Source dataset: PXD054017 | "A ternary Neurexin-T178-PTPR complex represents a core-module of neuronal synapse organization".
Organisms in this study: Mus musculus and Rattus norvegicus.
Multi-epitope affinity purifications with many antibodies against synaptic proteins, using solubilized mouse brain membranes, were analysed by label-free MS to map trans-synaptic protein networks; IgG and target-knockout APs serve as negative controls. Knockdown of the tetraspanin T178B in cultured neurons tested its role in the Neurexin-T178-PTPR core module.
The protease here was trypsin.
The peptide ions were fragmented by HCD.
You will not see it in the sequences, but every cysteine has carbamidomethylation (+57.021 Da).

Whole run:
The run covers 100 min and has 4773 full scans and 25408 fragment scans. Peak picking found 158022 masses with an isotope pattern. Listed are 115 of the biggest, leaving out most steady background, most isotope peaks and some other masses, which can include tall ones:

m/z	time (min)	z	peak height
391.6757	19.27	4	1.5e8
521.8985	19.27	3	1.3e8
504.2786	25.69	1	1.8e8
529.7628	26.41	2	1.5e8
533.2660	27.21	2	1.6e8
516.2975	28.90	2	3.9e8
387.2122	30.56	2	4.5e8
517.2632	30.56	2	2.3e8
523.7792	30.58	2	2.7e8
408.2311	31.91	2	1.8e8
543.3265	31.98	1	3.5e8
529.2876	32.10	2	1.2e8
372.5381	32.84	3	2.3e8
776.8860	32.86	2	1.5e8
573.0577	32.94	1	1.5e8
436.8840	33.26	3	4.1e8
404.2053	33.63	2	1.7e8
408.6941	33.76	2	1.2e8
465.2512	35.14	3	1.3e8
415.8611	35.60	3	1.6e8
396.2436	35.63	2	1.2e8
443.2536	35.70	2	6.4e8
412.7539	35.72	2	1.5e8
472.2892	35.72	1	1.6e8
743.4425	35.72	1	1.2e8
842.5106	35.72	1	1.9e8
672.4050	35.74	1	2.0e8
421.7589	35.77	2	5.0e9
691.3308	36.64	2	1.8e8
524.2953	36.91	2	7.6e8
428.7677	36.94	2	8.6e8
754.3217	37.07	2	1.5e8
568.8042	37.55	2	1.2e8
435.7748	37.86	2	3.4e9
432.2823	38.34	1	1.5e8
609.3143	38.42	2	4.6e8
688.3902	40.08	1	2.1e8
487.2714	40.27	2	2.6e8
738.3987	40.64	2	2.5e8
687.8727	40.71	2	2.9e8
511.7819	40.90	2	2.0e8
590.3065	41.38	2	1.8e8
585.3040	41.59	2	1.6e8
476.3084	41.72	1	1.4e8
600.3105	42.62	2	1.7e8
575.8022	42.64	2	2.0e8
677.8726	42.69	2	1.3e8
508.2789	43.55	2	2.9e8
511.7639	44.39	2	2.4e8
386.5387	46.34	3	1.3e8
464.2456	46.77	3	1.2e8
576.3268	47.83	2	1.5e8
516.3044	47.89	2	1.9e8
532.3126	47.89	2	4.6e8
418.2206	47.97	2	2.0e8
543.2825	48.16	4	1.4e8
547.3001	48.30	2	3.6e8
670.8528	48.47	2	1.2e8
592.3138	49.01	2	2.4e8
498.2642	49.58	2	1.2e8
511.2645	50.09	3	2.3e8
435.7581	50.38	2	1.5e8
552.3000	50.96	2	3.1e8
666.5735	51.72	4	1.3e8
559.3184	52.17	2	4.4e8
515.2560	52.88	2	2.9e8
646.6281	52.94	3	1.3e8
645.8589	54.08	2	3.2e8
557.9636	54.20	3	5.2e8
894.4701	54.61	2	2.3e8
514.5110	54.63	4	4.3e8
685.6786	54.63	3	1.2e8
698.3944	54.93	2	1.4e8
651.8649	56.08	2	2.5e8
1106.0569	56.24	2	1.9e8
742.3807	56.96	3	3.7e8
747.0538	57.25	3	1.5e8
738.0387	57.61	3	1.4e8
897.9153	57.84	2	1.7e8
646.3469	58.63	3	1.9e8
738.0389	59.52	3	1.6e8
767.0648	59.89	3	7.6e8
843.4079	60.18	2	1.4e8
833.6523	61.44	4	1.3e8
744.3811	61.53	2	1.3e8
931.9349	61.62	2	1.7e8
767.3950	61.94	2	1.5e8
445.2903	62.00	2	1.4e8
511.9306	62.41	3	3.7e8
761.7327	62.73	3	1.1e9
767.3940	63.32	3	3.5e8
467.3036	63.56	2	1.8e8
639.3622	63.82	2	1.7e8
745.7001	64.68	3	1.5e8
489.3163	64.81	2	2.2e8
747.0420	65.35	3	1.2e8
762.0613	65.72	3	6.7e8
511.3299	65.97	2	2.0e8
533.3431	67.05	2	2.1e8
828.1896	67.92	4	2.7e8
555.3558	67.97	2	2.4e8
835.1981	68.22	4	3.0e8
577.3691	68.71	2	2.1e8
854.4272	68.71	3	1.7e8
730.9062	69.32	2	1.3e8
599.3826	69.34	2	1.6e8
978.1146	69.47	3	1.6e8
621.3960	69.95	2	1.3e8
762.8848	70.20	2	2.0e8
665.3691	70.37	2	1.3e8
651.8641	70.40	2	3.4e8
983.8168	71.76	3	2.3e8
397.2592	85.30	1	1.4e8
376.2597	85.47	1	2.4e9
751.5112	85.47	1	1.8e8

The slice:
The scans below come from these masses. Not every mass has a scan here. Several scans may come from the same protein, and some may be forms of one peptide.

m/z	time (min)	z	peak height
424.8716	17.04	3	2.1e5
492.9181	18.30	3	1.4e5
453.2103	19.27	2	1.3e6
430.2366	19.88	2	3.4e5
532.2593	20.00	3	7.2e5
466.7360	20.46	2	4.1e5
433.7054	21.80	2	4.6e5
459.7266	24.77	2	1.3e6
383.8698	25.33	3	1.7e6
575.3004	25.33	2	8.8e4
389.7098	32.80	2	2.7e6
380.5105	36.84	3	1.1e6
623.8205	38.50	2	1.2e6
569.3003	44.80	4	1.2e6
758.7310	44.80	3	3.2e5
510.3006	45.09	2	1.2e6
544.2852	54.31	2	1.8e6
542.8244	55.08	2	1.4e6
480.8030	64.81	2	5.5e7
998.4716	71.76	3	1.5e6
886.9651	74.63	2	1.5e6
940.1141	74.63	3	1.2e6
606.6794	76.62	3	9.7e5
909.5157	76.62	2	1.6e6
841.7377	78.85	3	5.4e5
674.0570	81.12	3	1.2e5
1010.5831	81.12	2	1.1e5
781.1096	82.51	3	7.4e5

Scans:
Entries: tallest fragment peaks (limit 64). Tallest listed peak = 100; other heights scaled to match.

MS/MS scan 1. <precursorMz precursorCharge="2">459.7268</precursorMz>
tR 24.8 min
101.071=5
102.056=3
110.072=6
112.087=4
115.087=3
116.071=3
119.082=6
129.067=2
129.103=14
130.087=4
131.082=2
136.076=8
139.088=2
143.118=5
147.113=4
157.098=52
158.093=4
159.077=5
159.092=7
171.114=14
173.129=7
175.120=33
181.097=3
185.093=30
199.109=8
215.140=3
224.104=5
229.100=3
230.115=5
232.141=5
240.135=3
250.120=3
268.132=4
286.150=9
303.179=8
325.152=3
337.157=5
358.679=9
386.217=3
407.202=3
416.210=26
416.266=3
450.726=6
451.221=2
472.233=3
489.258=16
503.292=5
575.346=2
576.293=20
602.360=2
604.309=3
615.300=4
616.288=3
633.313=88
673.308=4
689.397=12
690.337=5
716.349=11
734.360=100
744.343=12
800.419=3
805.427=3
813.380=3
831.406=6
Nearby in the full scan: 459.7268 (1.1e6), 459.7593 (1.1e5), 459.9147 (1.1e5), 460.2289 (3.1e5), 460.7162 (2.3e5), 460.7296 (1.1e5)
Match: SPTGSWQR
Probability: 0.99
Source protein: Prostaglandin F2 receptor negative regulator (Ptgfrn, Q62786, Rattus norvegicus)
Peak annotations: y6 734.360; y5 633.313; a2 157.098; y1 175.120; b2 185.093; y7++ 416.210; y4 576.293; y3 489.258; internal-PT-CO 171.114; y6-H2O 716.349; y2-NH3 286.150; y6-H2O++ 358.679; internal-PT 199.109; y2 303.179; imm W 159.092; y7 831.406; parent-H2O++ 450.726; internal-TG 159.077; imm Q 101.071; y5-H2O 615.300; b3-H2O 268.132; y1-NH3 158.093; imm R-NH3 112.087; internal-PT-H2O 181.097; y7-H2O++ 407.202; y3-NH3 472.233; y5-NH3 616.288; b4-H2O 325.152; internal-TG-CO 131.082

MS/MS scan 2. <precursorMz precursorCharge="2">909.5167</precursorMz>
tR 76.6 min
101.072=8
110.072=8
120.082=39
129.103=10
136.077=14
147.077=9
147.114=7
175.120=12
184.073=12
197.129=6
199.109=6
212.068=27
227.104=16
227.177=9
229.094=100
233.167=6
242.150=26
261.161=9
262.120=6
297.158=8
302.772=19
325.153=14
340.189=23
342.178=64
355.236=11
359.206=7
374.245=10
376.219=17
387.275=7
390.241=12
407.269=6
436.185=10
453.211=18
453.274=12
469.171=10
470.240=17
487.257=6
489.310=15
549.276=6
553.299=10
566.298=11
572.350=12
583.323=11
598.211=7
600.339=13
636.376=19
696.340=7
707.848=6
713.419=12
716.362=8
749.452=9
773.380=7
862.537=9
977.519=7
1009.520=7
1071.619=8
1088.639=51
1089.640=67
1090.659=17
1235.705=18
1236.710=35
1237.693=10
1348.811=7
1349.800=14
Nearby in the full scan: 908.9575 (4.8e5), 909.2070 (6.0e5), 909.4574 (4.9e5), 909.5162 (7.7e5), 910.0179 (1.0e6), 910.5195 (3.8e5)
Match: NNLQLFPELLFLGTAK
Probability: 0.99
Source protein: Slit homolog 2 protein (Slit2, Q9R1B9, Mus musculus)
Peak annotations: b2 229.094; y10 13C 1089.640; b3 342.178; y10 1088.639; imm F 120.082; b2-NH3 212.068; internal-LQ 242.150; internal-PEL 340.189; y6 636.376; b4-NH3 453.211; y11 1235.705; y4 376.219; b4 470.240; internal-PE 227.104; y5 489.310; b3-NH3 325.153; internal-PELLF 600.339; internal-PELL 453.274; b5 583.323; internal-LQL 355.236; b5-NH3 566.298; internal-LLF 374.245; y1-H2O 129.103; internal-LF 261.161; y8 862.537; y7 749.452; internal-LL 227.177; y10-NH3 1071.619; imm Q 101.072; y1 147.114; y12 1348.811; internal-LF-CO 233.167; internal-PE-CO 199.109; internal-LFPE 487.257

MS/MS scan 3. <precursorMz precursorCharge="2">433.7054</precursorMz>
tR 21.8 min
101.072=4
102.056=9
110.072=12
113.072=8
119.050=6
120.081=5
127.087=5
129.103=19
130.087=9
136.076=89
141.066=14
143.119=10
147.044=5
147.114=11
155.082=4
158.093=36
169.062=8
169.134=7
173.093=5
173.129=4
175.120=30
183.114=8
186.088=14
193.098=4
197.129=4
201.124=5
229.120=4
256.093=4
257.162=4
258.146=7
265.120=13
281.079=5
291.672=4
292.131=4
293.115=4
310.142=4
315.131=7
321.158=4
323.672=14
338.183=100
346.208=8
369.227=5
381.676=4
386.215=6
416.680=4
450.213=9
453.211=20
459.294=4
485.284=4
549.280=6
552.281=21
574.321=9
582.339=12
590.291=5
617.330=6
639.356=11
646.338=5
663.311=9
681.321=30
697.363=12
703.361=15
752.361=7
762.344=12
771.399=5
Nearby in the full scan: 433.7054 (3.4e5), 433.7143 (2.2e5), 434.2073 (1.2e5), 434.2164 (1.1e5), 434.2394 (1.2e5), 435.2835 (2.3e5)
Match: NAEVDYR
Probability: 0.99
Source protein: Cadherin-10 (Cdh10, P70408, Mus musculus)
Peak annotations: y2 338.183; imm Y 136.076; a2 158.093; y5 681.321; y1 175.120; y4 552.281; y3 453.211; b2 186.088; imm E 102.056; y5-H2O 663.311; b2-NH3 169.062; b3 315.131; y6 752.361; internal-EV-CO 201.124; internal-EV 229.120; y2-NH3 321.158
Probable second peptide in the scan: YGPVM[+15.9949]QR, 2+, precursor 433.71. Ions: y3 450.213; y4 549.280; y5 646.338; y6 703.361

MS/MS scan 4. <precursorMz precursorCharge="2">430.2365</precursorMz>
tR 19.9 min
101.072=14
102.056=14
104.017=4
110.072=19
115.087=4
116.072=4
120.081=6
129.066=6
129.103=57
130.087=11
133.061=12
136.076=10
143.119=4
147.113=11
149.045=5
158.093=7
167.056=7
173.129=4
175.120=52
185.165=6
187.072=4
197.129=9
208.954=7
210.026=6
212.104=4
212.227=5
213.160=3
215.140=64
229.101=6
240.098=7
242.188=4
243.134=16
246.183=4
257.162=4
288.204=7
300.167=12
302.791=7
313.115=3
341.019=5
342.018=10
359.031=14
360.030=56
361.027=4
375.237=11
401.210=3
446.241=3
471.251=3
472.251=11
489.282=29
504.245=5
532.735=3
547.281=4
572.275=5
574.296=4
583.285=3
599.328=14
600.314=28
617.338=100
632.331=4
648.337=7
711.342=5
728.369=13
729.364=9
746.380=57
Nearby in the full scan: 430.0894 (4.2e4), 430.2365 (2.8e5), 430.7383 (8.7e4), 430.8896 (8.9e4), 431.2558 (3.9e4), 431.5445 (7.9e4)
Match: LEQNSIR
Probability: 0.99
Source protein: Slit homolog 2 protein (Slit2, Q9R1B9, Mus musculus)
Peak annotations: y5 617.338; a2 215.140; y6 746.380; y1 175.120; y4 489.282; y5-NH3 600.314; b2 243.134; y5-H2O 599.328; imm Q 101.072; imm E 102.056; y6-H2O 728.369; y5-H2O++ 300.167; y3 375.237; y4-NH3 472.251; y1-NH3 158.093; y2 288.204; b5 572.275

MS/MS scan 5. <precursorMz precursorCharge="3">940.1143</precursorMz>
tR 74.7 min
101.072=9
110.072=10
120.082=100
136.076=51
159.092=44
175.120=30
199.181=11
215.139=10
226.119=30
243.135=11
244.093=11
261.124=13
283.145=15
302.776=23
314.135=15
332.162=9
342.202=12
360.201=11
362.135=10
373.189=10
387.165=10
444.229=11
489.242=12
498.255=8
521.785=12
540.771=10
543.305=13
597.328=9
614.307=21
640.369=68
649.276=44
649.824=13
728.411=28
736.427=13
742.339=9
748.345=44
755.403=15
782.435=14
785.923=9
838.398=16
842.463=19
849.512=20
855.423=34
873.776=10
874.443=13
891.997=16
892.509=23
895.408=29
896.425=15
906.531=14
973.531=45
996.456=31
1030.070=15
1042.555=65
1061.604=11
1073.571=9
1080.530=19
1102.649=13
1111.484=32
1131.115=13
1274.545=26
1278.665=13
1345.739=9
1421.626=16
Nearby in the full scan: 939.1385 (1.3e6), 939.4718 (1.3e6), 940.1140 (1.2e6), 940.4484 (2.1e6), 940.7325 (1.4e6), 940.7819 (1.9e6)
Match: ILDVNDNAPQFAVFYDTFVCENAR
Probability: 0.99
Source protein: Cadherin-10 (Cdh10, P70408, Mus musculus)
Peak annotations: imm F 120.082; imm Y 136.076; y5 649.276; y6 748.345; b8 855.423; y9 1111.484; y8 996.456; y1 175.120; y7 895.408; y10 1274.545; b10 1080.530; y11 1421.626; b8-NH3 838.398; b3 342.202; y4 489.242; a2 199.181; y3 360.201; internal-PQF 373.189; imm Q 101.072

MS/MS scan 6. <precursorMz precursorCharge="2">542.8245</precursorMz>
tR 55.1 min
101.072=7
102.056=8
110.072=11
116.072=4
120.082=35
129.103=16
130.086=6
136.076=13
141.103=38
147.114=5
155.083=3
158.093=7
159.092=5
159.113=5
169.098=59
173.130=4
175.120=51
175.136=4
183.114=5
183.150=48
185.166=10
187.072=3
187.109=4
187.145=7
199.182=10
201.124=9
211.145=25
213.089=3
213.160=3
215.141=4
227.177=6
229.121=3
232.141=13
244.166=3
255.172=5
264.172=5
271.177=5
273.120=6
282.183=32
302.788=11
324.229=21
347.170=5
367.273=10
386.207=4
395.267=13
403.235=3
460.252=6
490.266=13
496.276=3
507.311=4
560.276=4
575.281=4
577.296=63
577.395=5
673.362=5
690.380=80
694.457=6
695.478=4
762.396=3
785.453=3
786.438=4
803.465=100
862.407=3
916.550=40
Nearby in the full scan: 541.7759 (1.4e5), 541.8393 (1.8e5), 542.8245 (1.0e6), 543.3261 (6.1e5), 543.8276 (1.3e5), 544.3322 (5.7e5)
Match: APILLSSLDR
Probability: 0.99
Source protein: Prostaglandin F2 receptor negative regulator (Ptgfrn, Q62786, Rattus norvegicus)
Peak annotations: y7 803.465; y6 690.380; y5 577.296; b2 169.098; y1 175.120; internal-PI-CO 183.150; y8 916.550; a2 141.103; b3 282.183; internal-PI 211.145; internal-PIL 324.229; b4 395.267; y4 490.266; a4 367.273; internal-IL-CO 199.182; internal-LS 201.124; y1-NH3 158.093; internal-IL 227.177; y2-NH3 273.120; internal-LS-H2O 183.114; b3-H2O 264.172; internal-LS-CO 173.130; y5-NH3 560.276; y3-NH3 386.207; y7-NH3 786.438; y9++ 507.311; internal-LD 229.121; y7-H2O 785.453; y3 403.235

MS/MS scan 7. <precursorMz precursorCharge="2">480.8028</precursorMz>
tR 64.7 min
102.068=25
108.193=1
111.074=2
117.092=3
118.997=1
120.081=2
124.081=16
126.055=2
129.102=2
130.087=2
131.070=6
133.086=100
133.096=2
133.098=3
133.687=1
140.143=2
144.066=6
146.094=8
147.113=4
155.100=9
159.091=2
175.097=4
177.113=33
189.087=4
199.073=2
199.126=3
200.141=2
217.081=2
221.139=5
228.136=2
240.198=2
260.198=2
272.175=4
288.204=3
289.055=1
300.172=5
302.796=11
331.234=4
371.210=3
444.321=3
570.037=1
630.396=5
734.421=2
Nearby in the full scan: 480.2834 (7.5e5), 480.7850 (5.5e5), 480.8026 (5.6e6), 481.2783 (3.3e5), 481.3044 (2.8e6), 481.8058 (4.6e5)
Match: none found

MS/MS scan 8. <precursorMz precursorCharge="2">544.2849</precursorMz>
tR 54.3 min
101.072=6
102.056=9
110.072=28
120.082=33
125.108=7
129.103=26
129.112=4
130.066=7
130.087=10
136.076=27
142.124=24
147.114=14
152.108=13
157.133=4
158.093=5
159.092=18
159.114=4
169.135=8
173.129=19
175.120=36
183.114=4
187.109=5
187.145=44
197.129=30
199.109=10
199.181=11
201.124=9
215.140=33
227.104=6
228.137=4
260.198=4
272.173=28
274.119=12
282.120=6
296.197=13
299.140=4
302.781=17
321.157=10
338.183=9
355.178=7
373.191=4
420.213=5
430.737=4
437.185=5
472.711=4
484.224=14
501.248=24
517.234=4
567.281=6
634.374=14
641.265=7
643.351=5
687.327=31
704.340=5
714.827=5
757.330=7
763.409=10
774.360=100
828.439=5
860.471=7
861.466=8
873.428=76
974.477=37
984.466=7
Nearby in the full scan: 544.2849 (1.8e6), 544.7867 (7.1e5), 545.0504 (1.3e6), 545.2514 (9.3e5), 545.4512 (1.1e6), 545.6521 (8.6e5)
Match: LTVSWYYR
Probability: 0.99
Source protein: Prostaglandin F2 receptor negative regulator (Ptgfrn, Q62786, Rattus norvegicus)
Peak annotations: y5 774.360; y6 873.428; a2 187.145; y7 974.477; y1 175.120; b2 215.140; y4 687.327; b2-H2O 197.129; imm Y 136.076; y3 501.248; internal-TV-CO 173.129; imm W 159.092; y3-NH3 484.224; b3-H2O 296.197; internal-SW 274.119; y2-NH3 321.157; internal-TV 201.124; y2 338.183; internal-VSW-H2O 355.178; y5-NH3 757.330; internal-SWY 437.185; internal-VS 187.109; y1-NH3 158.093; internal-VSW 373.191; internal-VS-CO 159.114; internal-TV-H2O 183.114

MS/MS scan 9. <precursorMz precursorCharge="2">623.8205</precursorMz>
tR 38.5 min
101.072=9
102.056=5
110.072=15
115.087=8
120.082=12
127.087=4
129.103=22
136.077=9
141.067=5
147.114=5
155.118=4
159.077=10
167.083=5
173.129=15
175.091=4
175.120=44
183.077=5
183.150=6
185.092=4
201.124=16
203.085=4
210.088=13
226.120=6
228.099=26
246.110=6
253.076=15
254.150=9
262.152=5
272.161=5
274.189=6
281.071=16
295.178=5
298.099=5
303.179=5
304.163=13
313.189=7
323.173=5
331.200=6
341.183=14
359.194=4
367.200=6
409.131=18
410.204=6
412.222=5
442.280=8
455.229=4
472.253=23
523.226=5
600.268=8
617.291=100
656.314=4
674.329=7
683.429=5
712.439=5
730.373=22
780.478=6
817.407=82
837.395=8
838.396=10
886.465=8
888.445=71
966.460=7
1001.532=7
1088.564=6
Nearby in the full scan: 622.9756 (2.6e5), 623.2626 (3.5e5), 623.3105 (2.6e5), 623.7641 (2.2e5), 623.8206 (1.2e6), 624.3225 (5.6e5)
Match: GTSLASLPSEER
Probability: 0.99
Source protein: Neurabin-1 (Ppp1r9a, O35867, Rattus norvegicus)
Peak annotations: y5 617.291; y7 817.407; y8 888.445; y1 175.120; b3-H2O 228.099; y6 730.373; internal-SL 201.124; internal-SL-CO 173.129; b4-H2O 341.183; y2 304.163; b2 159.077; internal-SLA-H2O 254.150; y5-NH3 600.268; y9 1001.532; b3 246.110; a4 331.200; y10 1088.564; b5-H2O 412.222; internal-PS-H2O 167.083; imm E 102.056; internal-SLA 272.161; b2-H2O 141.067; internal-PS 185.092; b4 359.194

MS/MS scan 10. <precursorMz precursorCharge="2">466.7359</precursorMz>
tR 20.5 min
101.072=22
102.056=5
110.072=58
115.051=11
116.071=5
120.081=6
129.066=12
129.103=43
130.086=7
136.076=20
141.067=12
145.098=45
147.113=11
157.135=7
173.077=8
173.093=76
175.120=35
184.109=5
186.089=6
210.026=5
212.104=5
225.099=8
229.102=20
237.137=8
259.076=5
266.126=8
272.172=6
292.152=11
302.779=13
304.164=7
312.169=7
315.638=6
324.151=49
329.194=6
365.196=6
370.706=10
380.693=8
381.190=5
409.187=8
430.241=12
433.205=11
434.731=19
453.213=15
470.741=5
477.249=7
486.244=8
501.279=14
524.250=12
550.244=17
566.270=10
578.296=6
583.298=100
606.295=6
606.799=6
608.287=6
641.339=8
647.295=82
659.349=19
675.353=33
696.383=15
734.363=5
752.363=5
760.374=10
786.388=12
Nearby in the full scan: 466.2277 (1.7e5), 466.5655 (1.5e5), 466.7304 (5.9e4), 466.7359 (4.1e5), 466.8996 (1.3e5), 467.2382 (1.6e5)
Match: TALPNM[+15.9949]NR
Probability: 0.95
Source protein: Cadherin-10 (Cdh10, P70408, Mus musculus)
Peak annotations: y5-CH4SO 583.298; y5 647.295; b2 173.093; y5++ 324.151; a2 145.098; y1 175.120; y4 550.244; y6-CH4SO 696.383; y5-CH4SO++ 292.152; y6 760.374; y4-CH4SO 486.244; y6++ 380.693; y5-NH3++ 315.638

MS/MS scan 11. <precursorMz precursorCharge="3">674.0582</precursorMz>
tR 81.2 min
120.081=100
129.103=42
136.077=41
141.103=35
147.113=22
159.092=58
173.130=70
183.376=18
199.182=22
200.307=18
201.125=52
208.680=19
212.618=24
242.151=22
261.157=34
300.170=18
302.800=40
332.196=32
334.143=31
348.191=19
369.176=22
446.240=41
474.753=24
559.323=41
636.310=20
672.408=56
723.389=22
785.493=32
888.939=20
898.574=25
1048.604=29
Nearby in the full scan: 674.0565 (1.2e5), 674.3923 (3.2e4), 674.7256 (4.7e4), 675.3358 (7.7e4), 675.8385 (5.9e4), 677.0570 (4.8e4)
Match: SLFEGLFSLQLLLLNANK
Probability: 0.99
Source protein: Slit homolog 2 protein (Slit2, Q9R1B9, Mus musculus)
Peak annotations: imm F 120.081; a2 173.130; y6 672.408; b2 201.125; y1-H2O 129.103; y4 446.240; y5 559.323; y2 261.157; y3 332.196; y7 785.493; internal-FEG 334.143; y8 898.574; y1 147.113; internal-LQ 242.151; b3 348.191

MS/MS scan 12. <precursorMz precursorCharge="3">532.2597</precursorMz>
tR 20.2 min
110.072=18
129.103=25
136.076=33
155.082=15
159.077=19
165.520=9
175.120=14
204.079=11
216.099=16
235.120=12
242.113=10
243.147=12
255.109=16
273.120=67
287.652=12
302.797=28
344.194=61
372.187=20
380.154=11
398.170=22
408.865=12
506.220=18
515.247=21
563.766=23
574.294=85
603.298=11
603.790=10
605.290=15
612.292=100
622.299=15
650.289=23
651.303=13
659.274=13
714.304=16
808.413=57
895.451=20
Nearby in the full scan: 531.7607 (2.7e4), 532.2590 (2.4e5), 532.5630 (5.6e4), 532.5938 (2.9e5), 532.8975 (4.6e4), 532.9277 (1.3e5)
Match: TGGGVPGSSSPHPGTGSR
Probability: 0.99
Source protein: Arf-GAP with GTPase, ANK repeat and PH domain-containing protein 2 (Agap2, Q8CGU4, Rattus norvegicus)
Peak annotations: y13++ 612.292; y6 574.294; b4 273.120; a5 344.194; y8 808.413; y12++ 563.766; b5 372.187; y9 895.451; b2 159.077; imm H 110.072; b4-H2O 255.109; b3 216.099; internal-PG 155.082; y1 175.120; internal-PH 235.120; y6++ 287.652; y13-H2O++ 603.298; y13-NH3++ 603.790; internal-PGS 242.113

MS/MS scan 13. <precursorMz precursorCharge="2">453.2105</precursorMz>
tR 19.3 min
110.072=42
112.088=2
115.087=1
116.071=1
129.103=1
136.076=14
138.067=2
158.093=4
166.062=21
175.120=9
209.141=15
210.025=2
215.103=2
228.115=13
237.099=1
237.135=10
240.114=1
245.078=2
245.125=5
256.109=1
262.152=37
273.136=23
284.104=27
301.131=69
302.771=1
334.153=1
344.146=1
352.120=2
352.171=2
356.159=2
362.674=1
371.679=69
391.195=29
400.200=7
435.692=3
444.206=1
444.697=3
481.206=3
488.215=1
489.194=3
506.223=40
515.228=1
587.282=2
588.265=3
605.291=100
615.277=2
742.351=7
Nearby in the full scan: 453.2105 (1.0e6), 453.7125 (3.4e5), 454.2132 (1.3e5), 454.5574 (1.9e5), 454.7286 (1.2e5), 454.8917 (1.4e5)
Match: YHVDSER
Probability: 0.75
Other possibilities: none of these [0.25]
Peak annotations: y5 605.291; y6++ 371.679; b2 301.131; imm H 110.072; y4 506.223; y3 391.195; a2 273.136; internal-HV-CO 209.141; imm Y 136.076; internal-HV 237.135; y1 175.120; b3 400.200; y6 742.351; y1-NH3 158.093; parent-NH3++ 444.697; y5-NH3 588.265; y4-NH3 489.194; y5-H2O 587.282; imm R-NH3 112.088; internal-VD 215.103; y6-H2O++ 362.674; parent-H2O++ 444.206; y4-H2O 488.215; b4 515.228

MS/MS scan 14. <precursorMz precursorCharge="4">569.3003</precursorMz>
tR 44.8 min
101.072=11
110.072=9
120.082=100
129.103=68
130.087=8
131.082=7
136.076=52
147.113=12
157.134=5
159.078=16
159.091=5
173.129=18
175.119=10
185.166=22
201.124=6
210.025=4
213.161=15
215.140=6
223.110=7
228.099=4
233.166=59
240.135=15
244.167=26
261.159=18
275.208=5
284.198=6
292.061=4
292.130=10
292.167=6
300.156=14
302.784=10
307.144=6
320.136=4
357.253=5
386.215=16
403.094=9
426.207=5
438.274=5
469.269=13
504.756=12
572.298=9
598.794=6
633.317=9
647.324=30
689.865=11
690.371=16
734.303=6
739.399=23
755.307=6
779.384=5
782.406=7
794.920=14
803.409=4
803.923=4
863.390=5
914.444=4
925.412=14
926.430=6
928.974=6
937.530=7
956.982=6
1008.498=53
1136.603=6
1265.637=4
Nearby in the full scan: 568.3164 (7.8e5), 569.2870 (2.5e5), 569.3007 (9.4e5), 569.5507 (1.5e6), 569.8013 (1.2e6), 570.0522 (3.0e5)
Match: FLTGSYQVLEKPESEQYKK
Probability: 0.99
Source protein: Arf-GAP with GTPase, ANK repeat and PH domain-containing protein 2 (Agap2, Q8CGU4, Rattus norvegicus)
Peak annotations: imm F 120.082; y1-H2O 129.103; a2 233.166; y8 1008.498; imm Y 136.076; y12++ 739.399; internal-VL-CO 185.166; b2 261.159; internal-TG 159.078; y11++ 13C 690.371; internal-VL 213.161; y13-NH3++ 794.920; y1 147.113; y8++ 504.756; imm Q 101.072; y11++ 689.865; internal-YQ 292.130; y10++ 633.317; y1-NH3 130.087; internal-TG-CO 131.082; y6 782.406; internal-YK 292.167; internal-LT 215.140; y16++ 956.982; internal-PESEQY 734.303; y9 1136.603; b7-H2O 779.384; y2 275.208; y3 438.274; y10 1265.637

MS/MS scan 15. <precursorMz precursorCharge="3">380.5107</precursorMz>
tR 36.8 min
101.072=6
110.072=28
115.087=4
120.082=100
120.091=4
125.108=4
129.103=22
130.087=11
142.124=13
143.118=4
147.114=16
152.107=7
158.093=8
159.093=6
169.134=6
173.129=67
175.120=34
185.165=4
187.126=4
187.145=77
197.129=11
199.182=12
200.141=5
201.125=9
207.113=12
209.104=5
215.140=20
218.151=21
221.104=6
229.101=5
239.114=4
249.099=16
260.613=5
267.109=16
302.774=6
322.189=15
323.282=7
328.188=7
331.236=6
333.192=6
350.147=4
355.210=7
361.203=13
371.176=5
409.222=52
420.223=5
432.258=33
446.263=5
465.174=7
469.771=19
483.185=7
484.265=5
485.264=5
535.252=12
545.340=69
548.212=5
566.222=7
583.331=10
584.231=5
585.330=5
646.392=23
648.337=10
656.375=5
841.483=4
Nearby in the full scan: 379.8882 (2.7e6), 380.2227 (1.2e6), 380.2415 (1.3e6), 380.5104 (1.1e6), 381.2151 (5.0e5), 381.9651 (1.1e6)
Match: EHTDTFSFR
Probability: 0.99
Source protein: Prostaglandin F2 receptor negative regulator (Ptgfrn, Q62786, Rattus norvegicus)
Peak annotations: imm F 120.082; y3 409.222; y1 175.120; imm H 110.072; b2 267.109; b2-H2O 249.099; y2 322.189; y1-NH3 158.093; b4 483.185; b4-H2O 465.174; b5-H2O 566.222; b5 584.231; b3-H2O 350.147; a2 239.114

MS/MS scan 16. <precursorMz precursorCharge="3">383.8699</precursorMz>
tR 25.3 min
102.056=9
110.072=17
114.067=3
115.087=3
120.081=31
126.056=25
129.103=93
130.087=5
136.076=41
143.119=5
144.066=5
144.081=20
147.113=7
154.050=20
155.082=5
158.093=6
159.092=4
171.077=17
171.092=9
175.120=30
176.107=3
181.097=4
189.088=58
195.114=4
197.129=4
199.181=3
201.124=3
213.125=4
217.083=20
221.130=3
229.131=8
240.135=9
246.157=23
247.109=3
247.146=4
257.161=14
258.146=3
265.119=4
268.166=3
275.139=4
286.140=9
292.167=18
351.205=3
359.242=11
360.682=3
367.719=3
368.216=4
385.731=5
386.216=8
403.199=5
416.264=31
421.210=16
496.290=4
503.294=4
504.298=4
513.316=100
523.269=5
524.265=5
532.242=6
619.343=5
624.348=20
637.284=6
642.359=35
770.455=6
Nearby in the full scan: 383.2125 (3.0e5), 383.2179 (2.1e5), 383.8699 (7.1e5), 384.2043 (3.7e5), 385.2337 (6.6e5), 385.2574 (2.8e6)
Match: SEYKEPGIAR
Probability: 0.99
Source protein: Slit homolog 2 protein (Slit2, Q9R1B9, Mus musculus)
Peak annotations: y5 513.316; a2 189.088; imm Y 136.076; y6 642.359; y4 416.264; y1 175.120; y2 246.157; y6-H2O 624.348; b2 217.083; internal-YK 292.167; internal-EYK 421.210; y5++ 257.161; y3 359.242; internal-KE-H2O 240.135; imm E 102.056; y2-NH3 229.131; y1-NH3 158.093; b5 637.284; y7 770.455; y7++ 385.731; internal-EYK-H2O 403.199; internal-PG 155.082; y9-NH3++ 523.269; y5-NH3 496.290; internal-KE 258.146; internal-PGI 268.166

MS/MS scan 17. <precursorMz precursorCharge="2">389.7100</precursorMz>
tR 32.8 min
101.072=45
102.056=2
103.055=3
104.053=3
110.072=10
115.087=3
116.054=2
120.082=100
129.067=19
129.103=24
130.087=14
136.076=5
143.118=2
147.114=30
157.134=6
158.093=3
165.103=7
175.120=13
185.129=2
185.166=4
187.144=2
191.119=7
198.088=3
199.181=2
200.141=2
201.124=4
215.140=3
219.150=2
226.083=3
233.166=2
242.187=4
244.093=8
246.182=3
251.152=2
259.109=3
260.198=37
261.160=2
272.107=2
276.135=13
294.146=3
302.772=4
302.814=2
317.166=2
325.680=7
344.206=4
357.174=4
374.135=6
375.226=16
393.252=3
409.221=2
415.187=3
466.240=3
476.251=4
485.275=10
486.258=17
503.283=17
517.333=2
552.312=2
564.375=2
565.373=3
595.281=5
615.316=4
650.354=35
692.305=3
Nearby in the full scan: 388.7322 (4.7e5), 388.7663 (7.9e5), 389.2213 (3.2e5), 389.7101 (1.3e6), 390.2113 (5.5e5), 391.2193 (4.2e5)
Match: GAFQDLK
Probability: 0.98
Source protein: Slit homolog 2 protein (Slit2, Q9R1B9, Mus musculus) (or a close relative)
Peak annotations: imm F 120.082; a2 101.072; y2 260.198; y5 650.354; y1 147.114; y1-H2O 129.103; b2 129.067; y4-NH3 486.258; y4 503.283; y3 375.226; y1-NH3 130.087; b3 276.135; y4-H2O 485.275; internal-QD 244.093; y5++ 325.680; y2-H2O 242.187; y5-NH3++ 317.166

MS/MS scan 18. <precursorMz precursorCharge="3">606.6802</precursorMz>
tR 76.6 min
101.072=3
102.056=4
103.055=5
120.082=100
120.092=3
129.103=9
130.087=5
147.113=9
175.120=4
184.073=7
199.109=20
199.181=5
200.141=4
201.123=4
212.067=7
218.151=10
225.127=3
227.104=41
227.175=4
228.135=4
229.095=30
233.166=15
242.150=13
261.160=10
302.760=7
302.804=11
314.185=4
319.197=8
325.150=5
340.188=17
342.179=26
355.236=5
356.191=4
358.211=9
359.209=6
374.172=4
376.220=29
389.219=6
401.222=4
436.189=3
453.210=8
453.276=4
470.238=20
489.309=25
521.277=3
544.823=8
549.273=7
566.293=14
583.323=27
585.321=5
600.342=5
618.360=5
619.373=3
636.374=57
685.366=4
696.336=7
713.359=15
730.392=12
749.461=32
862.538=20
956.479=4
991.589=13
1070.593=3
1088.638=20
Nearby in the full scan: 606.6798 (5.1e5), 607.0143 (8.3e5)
Same neutral mass as scan 2, at another charge and at about the same time. The peaks in common include scan 2's b5, y1, y4, y5, y6, y7, y8 and y10.
Match: NNLQLFPELLFLGTAK
Probability: 0.99
Source protein: Slit homolog 2 protein (Slit2, Q9R1B9, Mus musculus)
Peak annotations: imm F 120.082; y6 636.374; internal-PE 227.104; y7 749.461; b2 229.095; y4 376.220; b5 583.323; b3 342.179; y5 489.309; y10 1088.638; internal-PE-CO 199.109; y8 862.538; b4 470.238; internal-PEL 340.188; b6-NH3 713.359; internal-LF-CO 233.166; b5-NH3 566.293; y9 991.589; internal-LQ 242.150; b6 730.392; y2 218.151; internal-LF 261.160; y1-H2O 129.103; y1 147.113; y4-H2O 358.211; y10++ 544.823; y3 319.197; b4-NH3 453.210; b2-NH3 212.067; internal-QLF 389.219; y1-NH3 130.087; y11++ 618.360; internal-LQL 355.236; internal-LL-CO 199.181; internal-PELLF 600.342; b3-NH3 325.150; internal-LL 227.175; imm E 102.056; internal-FPE 374.172; a3 314.185; b8 956.479; y2-NH3 201.123; internal-NL 228.135; y2-H2O 200.141; internal-PELL 453.276; imm Q 101.072

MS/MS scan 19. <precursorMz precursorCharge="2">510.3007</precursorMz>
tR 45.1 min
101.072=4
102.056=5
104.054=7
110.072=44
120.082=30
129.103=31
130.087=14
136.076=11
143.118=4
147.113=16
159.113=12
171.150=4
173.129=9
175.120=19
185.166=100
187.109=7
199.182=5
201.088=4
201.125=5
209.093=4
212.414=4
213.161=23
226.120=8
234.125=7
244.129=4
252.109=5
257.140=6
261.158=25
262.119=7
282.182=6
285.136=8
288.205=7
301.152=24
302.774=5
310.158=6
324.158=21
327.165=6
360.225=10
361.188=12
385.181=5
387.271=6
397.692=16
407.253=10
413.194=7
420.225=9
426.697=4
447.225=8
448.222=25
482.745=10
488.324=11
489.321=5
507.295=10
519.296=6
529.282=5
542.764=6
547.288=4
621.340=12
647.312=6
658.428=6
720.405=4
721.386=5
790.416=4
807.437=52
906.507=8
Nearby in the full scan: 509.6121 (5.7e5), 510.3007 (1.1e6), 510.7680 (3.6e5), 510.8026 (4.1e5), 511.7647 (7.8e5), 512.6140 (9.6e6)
Match: LVSVNFVNK
Probability: 0.99
Source protein: Slit homolog 2 protein (Slit2, Q9R1B9, Mus musculus)
Peak annotations: a2 185.166; y7 807.437; y1-H2O 129.103; imm F 120.082; y2 261.158; internal-SVNF 448.222; internal-SVN 301.152; b2 213.161; y1 147.113; y1-NH3 130.087; internal-VNF 361.188; internal-VS-CO 159.113; y5 621.340; y3 360.225; y4 507.295; y8 906.507; internal-NF 262.119; internal-NF-CO 234.125; internal-VS 187.109; b3-H2O 282.182; y7-NH3 790.416; y6 720.405; y2-NH3 244.129

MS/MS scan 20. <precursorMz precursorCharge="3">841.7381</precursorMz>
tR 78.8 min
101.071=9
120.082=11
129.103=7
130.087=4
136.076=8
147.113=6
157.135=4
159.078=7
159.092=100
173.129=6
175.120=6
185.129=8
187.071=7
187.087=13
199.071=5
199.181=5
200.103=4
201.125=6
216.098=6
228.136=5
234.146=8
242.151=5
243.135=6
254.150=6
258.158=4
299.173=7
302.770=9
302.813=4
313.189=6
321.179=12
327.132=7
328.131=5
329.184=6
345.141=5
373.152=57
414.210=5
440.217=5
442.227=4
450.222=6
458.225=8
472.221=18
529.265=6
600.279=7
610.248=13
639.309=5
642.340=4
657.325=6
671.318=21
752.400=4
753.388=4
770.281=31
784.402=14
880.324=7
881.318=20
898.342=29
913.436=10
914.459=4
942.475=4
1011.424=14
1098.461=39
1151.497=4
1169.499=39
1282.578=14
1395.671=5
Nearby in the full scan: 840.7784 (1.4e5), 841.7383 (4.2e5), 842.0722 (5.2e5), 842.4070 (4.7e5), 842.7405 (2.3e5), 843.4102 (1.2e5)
Match: DAWVQAIESQILASLQCCESSK
Probability: 0.99
Source protein: Arf-GAP with GTPase, ANK repeat and PH domain-containing protein 2 (Agap2, Q8CGU4, Rattus norvegicus)
Peak annotations: imm W 159.092; b3 373.152; y10 1169.499; y9 1098.461; y6 770.281; y7 898.342; b6 671.318; y7-NH3 881.318; b4 472.221; b7 784.402; y8 1011.424; y11 1282.578; y5 610.248; y3 321.179; b8 913.436; imm Q 101.071; y2 234.146; internal-AI 185.129; internal-IESQ 458.225; y1-H2O 129.103; y7-H2O 880.324; internal-ESQ-H2O 327.132; b2 187.071; a2 159.078; internal-VQA 299.173; b5 600.279; y1 147.113; internal-SQI 329.184; internal-QAI 313.189; internal-SL-CO 173.129; internal-SQ 216.098; internal-IE 243.135; y4 450.222; internal-SL 201.125; internal-ESQ 345.141; internal-VQ 228.136; internal-QI 242.151; y12 1395.671; y10-H2O 1151.497; internal-AI-CO 157.135; y1-NH3 130.087; internal-QA 200.103

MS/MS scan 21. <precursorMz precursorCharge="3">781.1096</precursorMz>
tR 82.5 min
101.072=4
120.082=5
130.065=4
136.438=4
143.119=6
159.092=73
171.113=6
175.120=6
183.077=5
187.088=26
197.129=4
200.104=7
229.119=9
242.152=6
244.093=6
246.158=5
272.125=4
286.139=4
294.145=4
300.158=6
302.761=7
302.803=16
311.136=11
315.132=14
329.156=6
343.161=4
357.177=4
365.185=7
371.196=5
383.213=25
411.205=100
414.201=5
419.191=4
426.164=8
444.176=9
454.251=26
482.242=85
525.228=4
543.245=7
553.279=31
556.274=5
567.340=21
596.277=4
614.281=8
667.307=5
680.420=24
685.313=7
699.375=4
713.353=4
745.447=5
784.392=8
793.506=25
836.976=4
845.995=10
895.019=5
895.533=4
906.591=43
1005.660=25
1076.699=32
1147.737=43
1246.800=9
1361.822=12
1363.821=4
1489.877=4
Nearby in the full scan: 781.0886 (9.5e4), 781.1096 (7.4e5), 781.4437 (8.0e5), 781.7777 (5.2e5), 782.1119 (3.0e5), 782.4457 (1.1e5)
Match: [-17.0265]-QLWAAVEAQDVAAVLLLLAHAR
Probability: 0.99
Source protein: Arf-GAP with GTPase, ANK repeat and PH domain-containing protein 2 (Agap2, Q8CGU4, Rattus norvegicus)
Peak annotations: b3 411.205; b4 482.242; imm W 159.092; y11 1147.737; y8 906.591; y10 1076.699; b5 553.279; y4 454.251; y9 1005.660; y7 793.506; y3 383.213; y6 680.420; y5 567.340; internal-AQD 315.132; y13 1361.822; internal-EAQD 444.176; y12 1246.800; internal-VE 229.119; internal-AQ 200.104; internal-QD 244.093; internal-AV 171.113; y1 175.120; internal-AV-CO 143.119; internal-AAV 242.152; internal-AVE 300.158; y2 246.158; internal-AAVE 371.196; y14++ 745.447; internal-AQDV 414.201; y17++ 895.019; imm Q 101.072; internal-QDV 343.161; a2 197.129; internal-DVA 286.139; y14 1489.877; y16-NH3++ 836.976; internal-DVAA 357.177

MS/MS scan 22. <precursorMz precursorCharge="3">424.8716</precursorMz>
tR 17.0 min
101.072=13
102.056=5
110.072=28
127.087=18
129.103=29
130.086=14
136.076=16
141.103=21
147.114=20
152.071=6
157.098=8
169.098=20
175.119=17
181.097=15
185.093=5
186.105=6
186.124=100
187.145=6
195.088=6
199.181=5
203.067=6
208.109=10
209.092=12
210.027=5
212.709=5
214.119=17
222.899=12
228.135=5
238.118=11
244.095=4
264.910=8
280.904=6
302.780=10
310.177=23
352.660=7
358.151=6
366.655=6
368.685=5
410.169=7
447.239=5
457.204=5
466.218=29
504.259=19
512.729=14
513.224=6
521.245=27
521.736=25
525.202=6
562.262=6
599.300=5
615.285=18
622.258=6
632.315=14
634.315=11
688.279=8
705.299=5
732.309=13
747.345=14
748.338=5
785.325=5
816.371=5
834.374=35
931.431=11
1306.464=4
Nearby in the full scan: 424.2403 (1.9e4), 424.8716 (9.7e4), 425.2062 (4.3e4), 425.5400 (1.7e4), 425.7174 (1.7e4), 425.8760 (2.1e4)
Match: NVQPSDQGHYK
Probability: 0.99
Source protein: Prostaglandin F2 receptor negative regulator (Ptgfrn, Q62786, Rattus norvegicus)
Peak annotations: a2 186.124; y7 834.374; y1-H2O 129.103; y8++ 466.218; imm H 110.072; y9-H2O++ 521.245; y9-NH3++ 521.736; y2 310.177; y1 147.114; y4 504.259; y5-NH3 615.285; b2 214.119; imm Y 136.076; y6 747.345; y5 632.315; y1-NH3 130.086; imm Q 101.072; y8 931.431; internal-PS-CO 157.098; internal-GHY 358.151; internal-PSDQGH 622.258; internal-SD 203.067; internal-GH 195.088; y3 447.239; internal-PS 185.093; internal-VQ 228.135; y7-H2O 816.371; internal-DQ 244.095

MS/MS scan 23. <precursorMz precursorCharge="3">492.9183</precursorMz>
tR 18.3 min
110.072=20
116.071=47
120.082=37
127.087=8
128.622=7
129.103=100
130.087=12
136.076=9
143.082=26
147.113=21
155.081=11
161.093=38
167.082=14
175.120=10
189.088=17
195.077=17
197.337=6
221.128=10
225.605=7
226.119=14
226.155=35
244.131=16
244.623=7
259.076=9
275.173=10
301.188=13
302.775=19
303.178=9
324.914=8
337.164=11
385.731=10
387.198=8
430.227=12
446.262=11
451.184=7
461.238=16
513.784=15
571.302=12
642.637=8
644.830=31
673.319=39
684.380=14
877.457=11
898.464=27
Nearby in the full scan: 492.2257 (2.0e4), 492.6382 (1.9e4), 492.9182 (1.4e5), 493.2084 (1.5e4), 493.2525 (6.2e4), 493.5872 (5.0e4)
Match: STFDKPKPDGEQK
Probability: 0.99
Source protein: Neurabin-1 (Ppp1r9a, O35867, Rattus norvegicus)
Peak annotations: y1-H2O 129.103; y6 673.319; a2 161.093; imm F 120.082; y11++ 644.830; y8 898.464; y1 147.113; b2 189.088; y4 461.238; y9++ 513.784; y10++ 571.302; y11+++ 430.227; y1-NH3 130.087; y6++ 337.164; y2 275.173; b4 451.184

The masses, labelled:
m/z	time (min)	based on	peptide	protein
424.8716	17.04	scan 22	NVQPSDQGHYK	Ptgfrn
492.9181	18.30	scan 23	STFDKPKPDGEQK	Ppp1r9a
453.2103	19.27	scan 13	YHVDSER (uncertain)	-
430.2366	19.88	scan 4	LEQNSIR	Slit2
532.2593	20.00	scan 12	TGGGVPGSSSPHPGTGSR	Agap2
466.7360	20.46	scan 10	TALPNM[+15.9949]NR	Cdh10
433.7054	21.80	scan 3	NAEVDYR	Cdh10
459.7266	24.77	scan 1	SPTGSWQR	Ptgfrn
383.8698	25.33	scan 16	SEYKEPGIAR	Slit2
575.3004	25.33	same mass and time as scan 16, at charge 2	SEYKEPGIAR	Slit2
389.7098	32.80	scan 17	GAFQDLK	Slit2 (or a close relative)
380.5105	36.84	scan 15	EHTDTFSFR	Ptgfrn
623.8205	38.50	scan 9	GTSLASLPSEER	Ppp1r9a
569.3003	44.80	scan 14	FLTGSYQVLEKPESEQYKK	Agap2
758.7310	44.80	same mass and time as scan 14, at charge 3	FLTGSYQVLEKPESEQYKK	Agap2
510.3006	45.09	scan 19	LVSVNFVNK	Slit2
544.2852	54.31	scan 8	LTVSWYYR	Ptgfrn
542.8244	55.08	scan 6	APILLSSLDR	Ptgfrn
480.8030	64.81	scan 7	probably an ethoxylated polymer, one of a series with steps of C2H4O	-
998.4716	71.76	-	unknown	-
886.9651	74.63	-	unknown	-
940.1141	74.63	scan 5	ILDVNDNAPQFAVFYDTFVCENAR	Cdh10
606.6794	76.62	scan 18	NNLQLFPELLFLGTAK	Slit2
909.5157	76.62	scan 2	NNLQLFPELLFLGTAK	Slit2
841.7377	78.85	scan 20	DAWVQAIESQILASLQCCESSK	Agap2
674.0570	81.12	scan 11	SLFEGLFSLQLLLLNANK	Slit2
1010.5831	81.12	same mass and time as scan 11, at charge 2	SLFEGLFSLQLLLLNANK	Slit2
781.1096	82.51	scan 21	[-17.0265]-QLWAAVEAQDVAAVLLLLAHAR	Agap2

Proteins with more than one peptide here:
- Scans 1, 6, 8, 15 and 22: 5 peptides of Prostaglandin F2 receptor negative regulator (Ptgfrn, Q62786, Rattus norvegicus). These scans cover residues 108-118, 443-450, 493-501, 742-751 and 801-808 of its 879 residues.
- Scans 2, 4, 11, 16, 17, 18 and 19: 6 peptides of Slit homolog 2 protein (Slit2, Q9R1B9, Mus musculus). These scans cover residues 97-103, 113-128, 307-313, 366-383, 868-877 and 1151-1159 of its 1521 residues. 1 of the peptides could also come from a close relative.
- Scans 3, 5 and 10: 3 peptides of Cadherin-10 (Cdh10, P70408, Mus musculus). These scans cover residues 220-227, 301-307 and 479-502 of its 788 residues.
- Scans 9 and 23: 2 peptides of Neurabin-1 (Ppp1r9a, O35867, Rattus norvegicus). These scans cover residues 32-44 and 286-297 of its 1095 residues.
- Scans 12, 14, 20 and 21: 4 peptides of Arf-GAP with GTPase, ANK repeat and PH domain-containing protein 2 (Agap2, Q8CGU4, Rattus norvegicus). These scans cover residues 159-176, 420-438, 893-914 and 1051-1072 of its 1186 residues.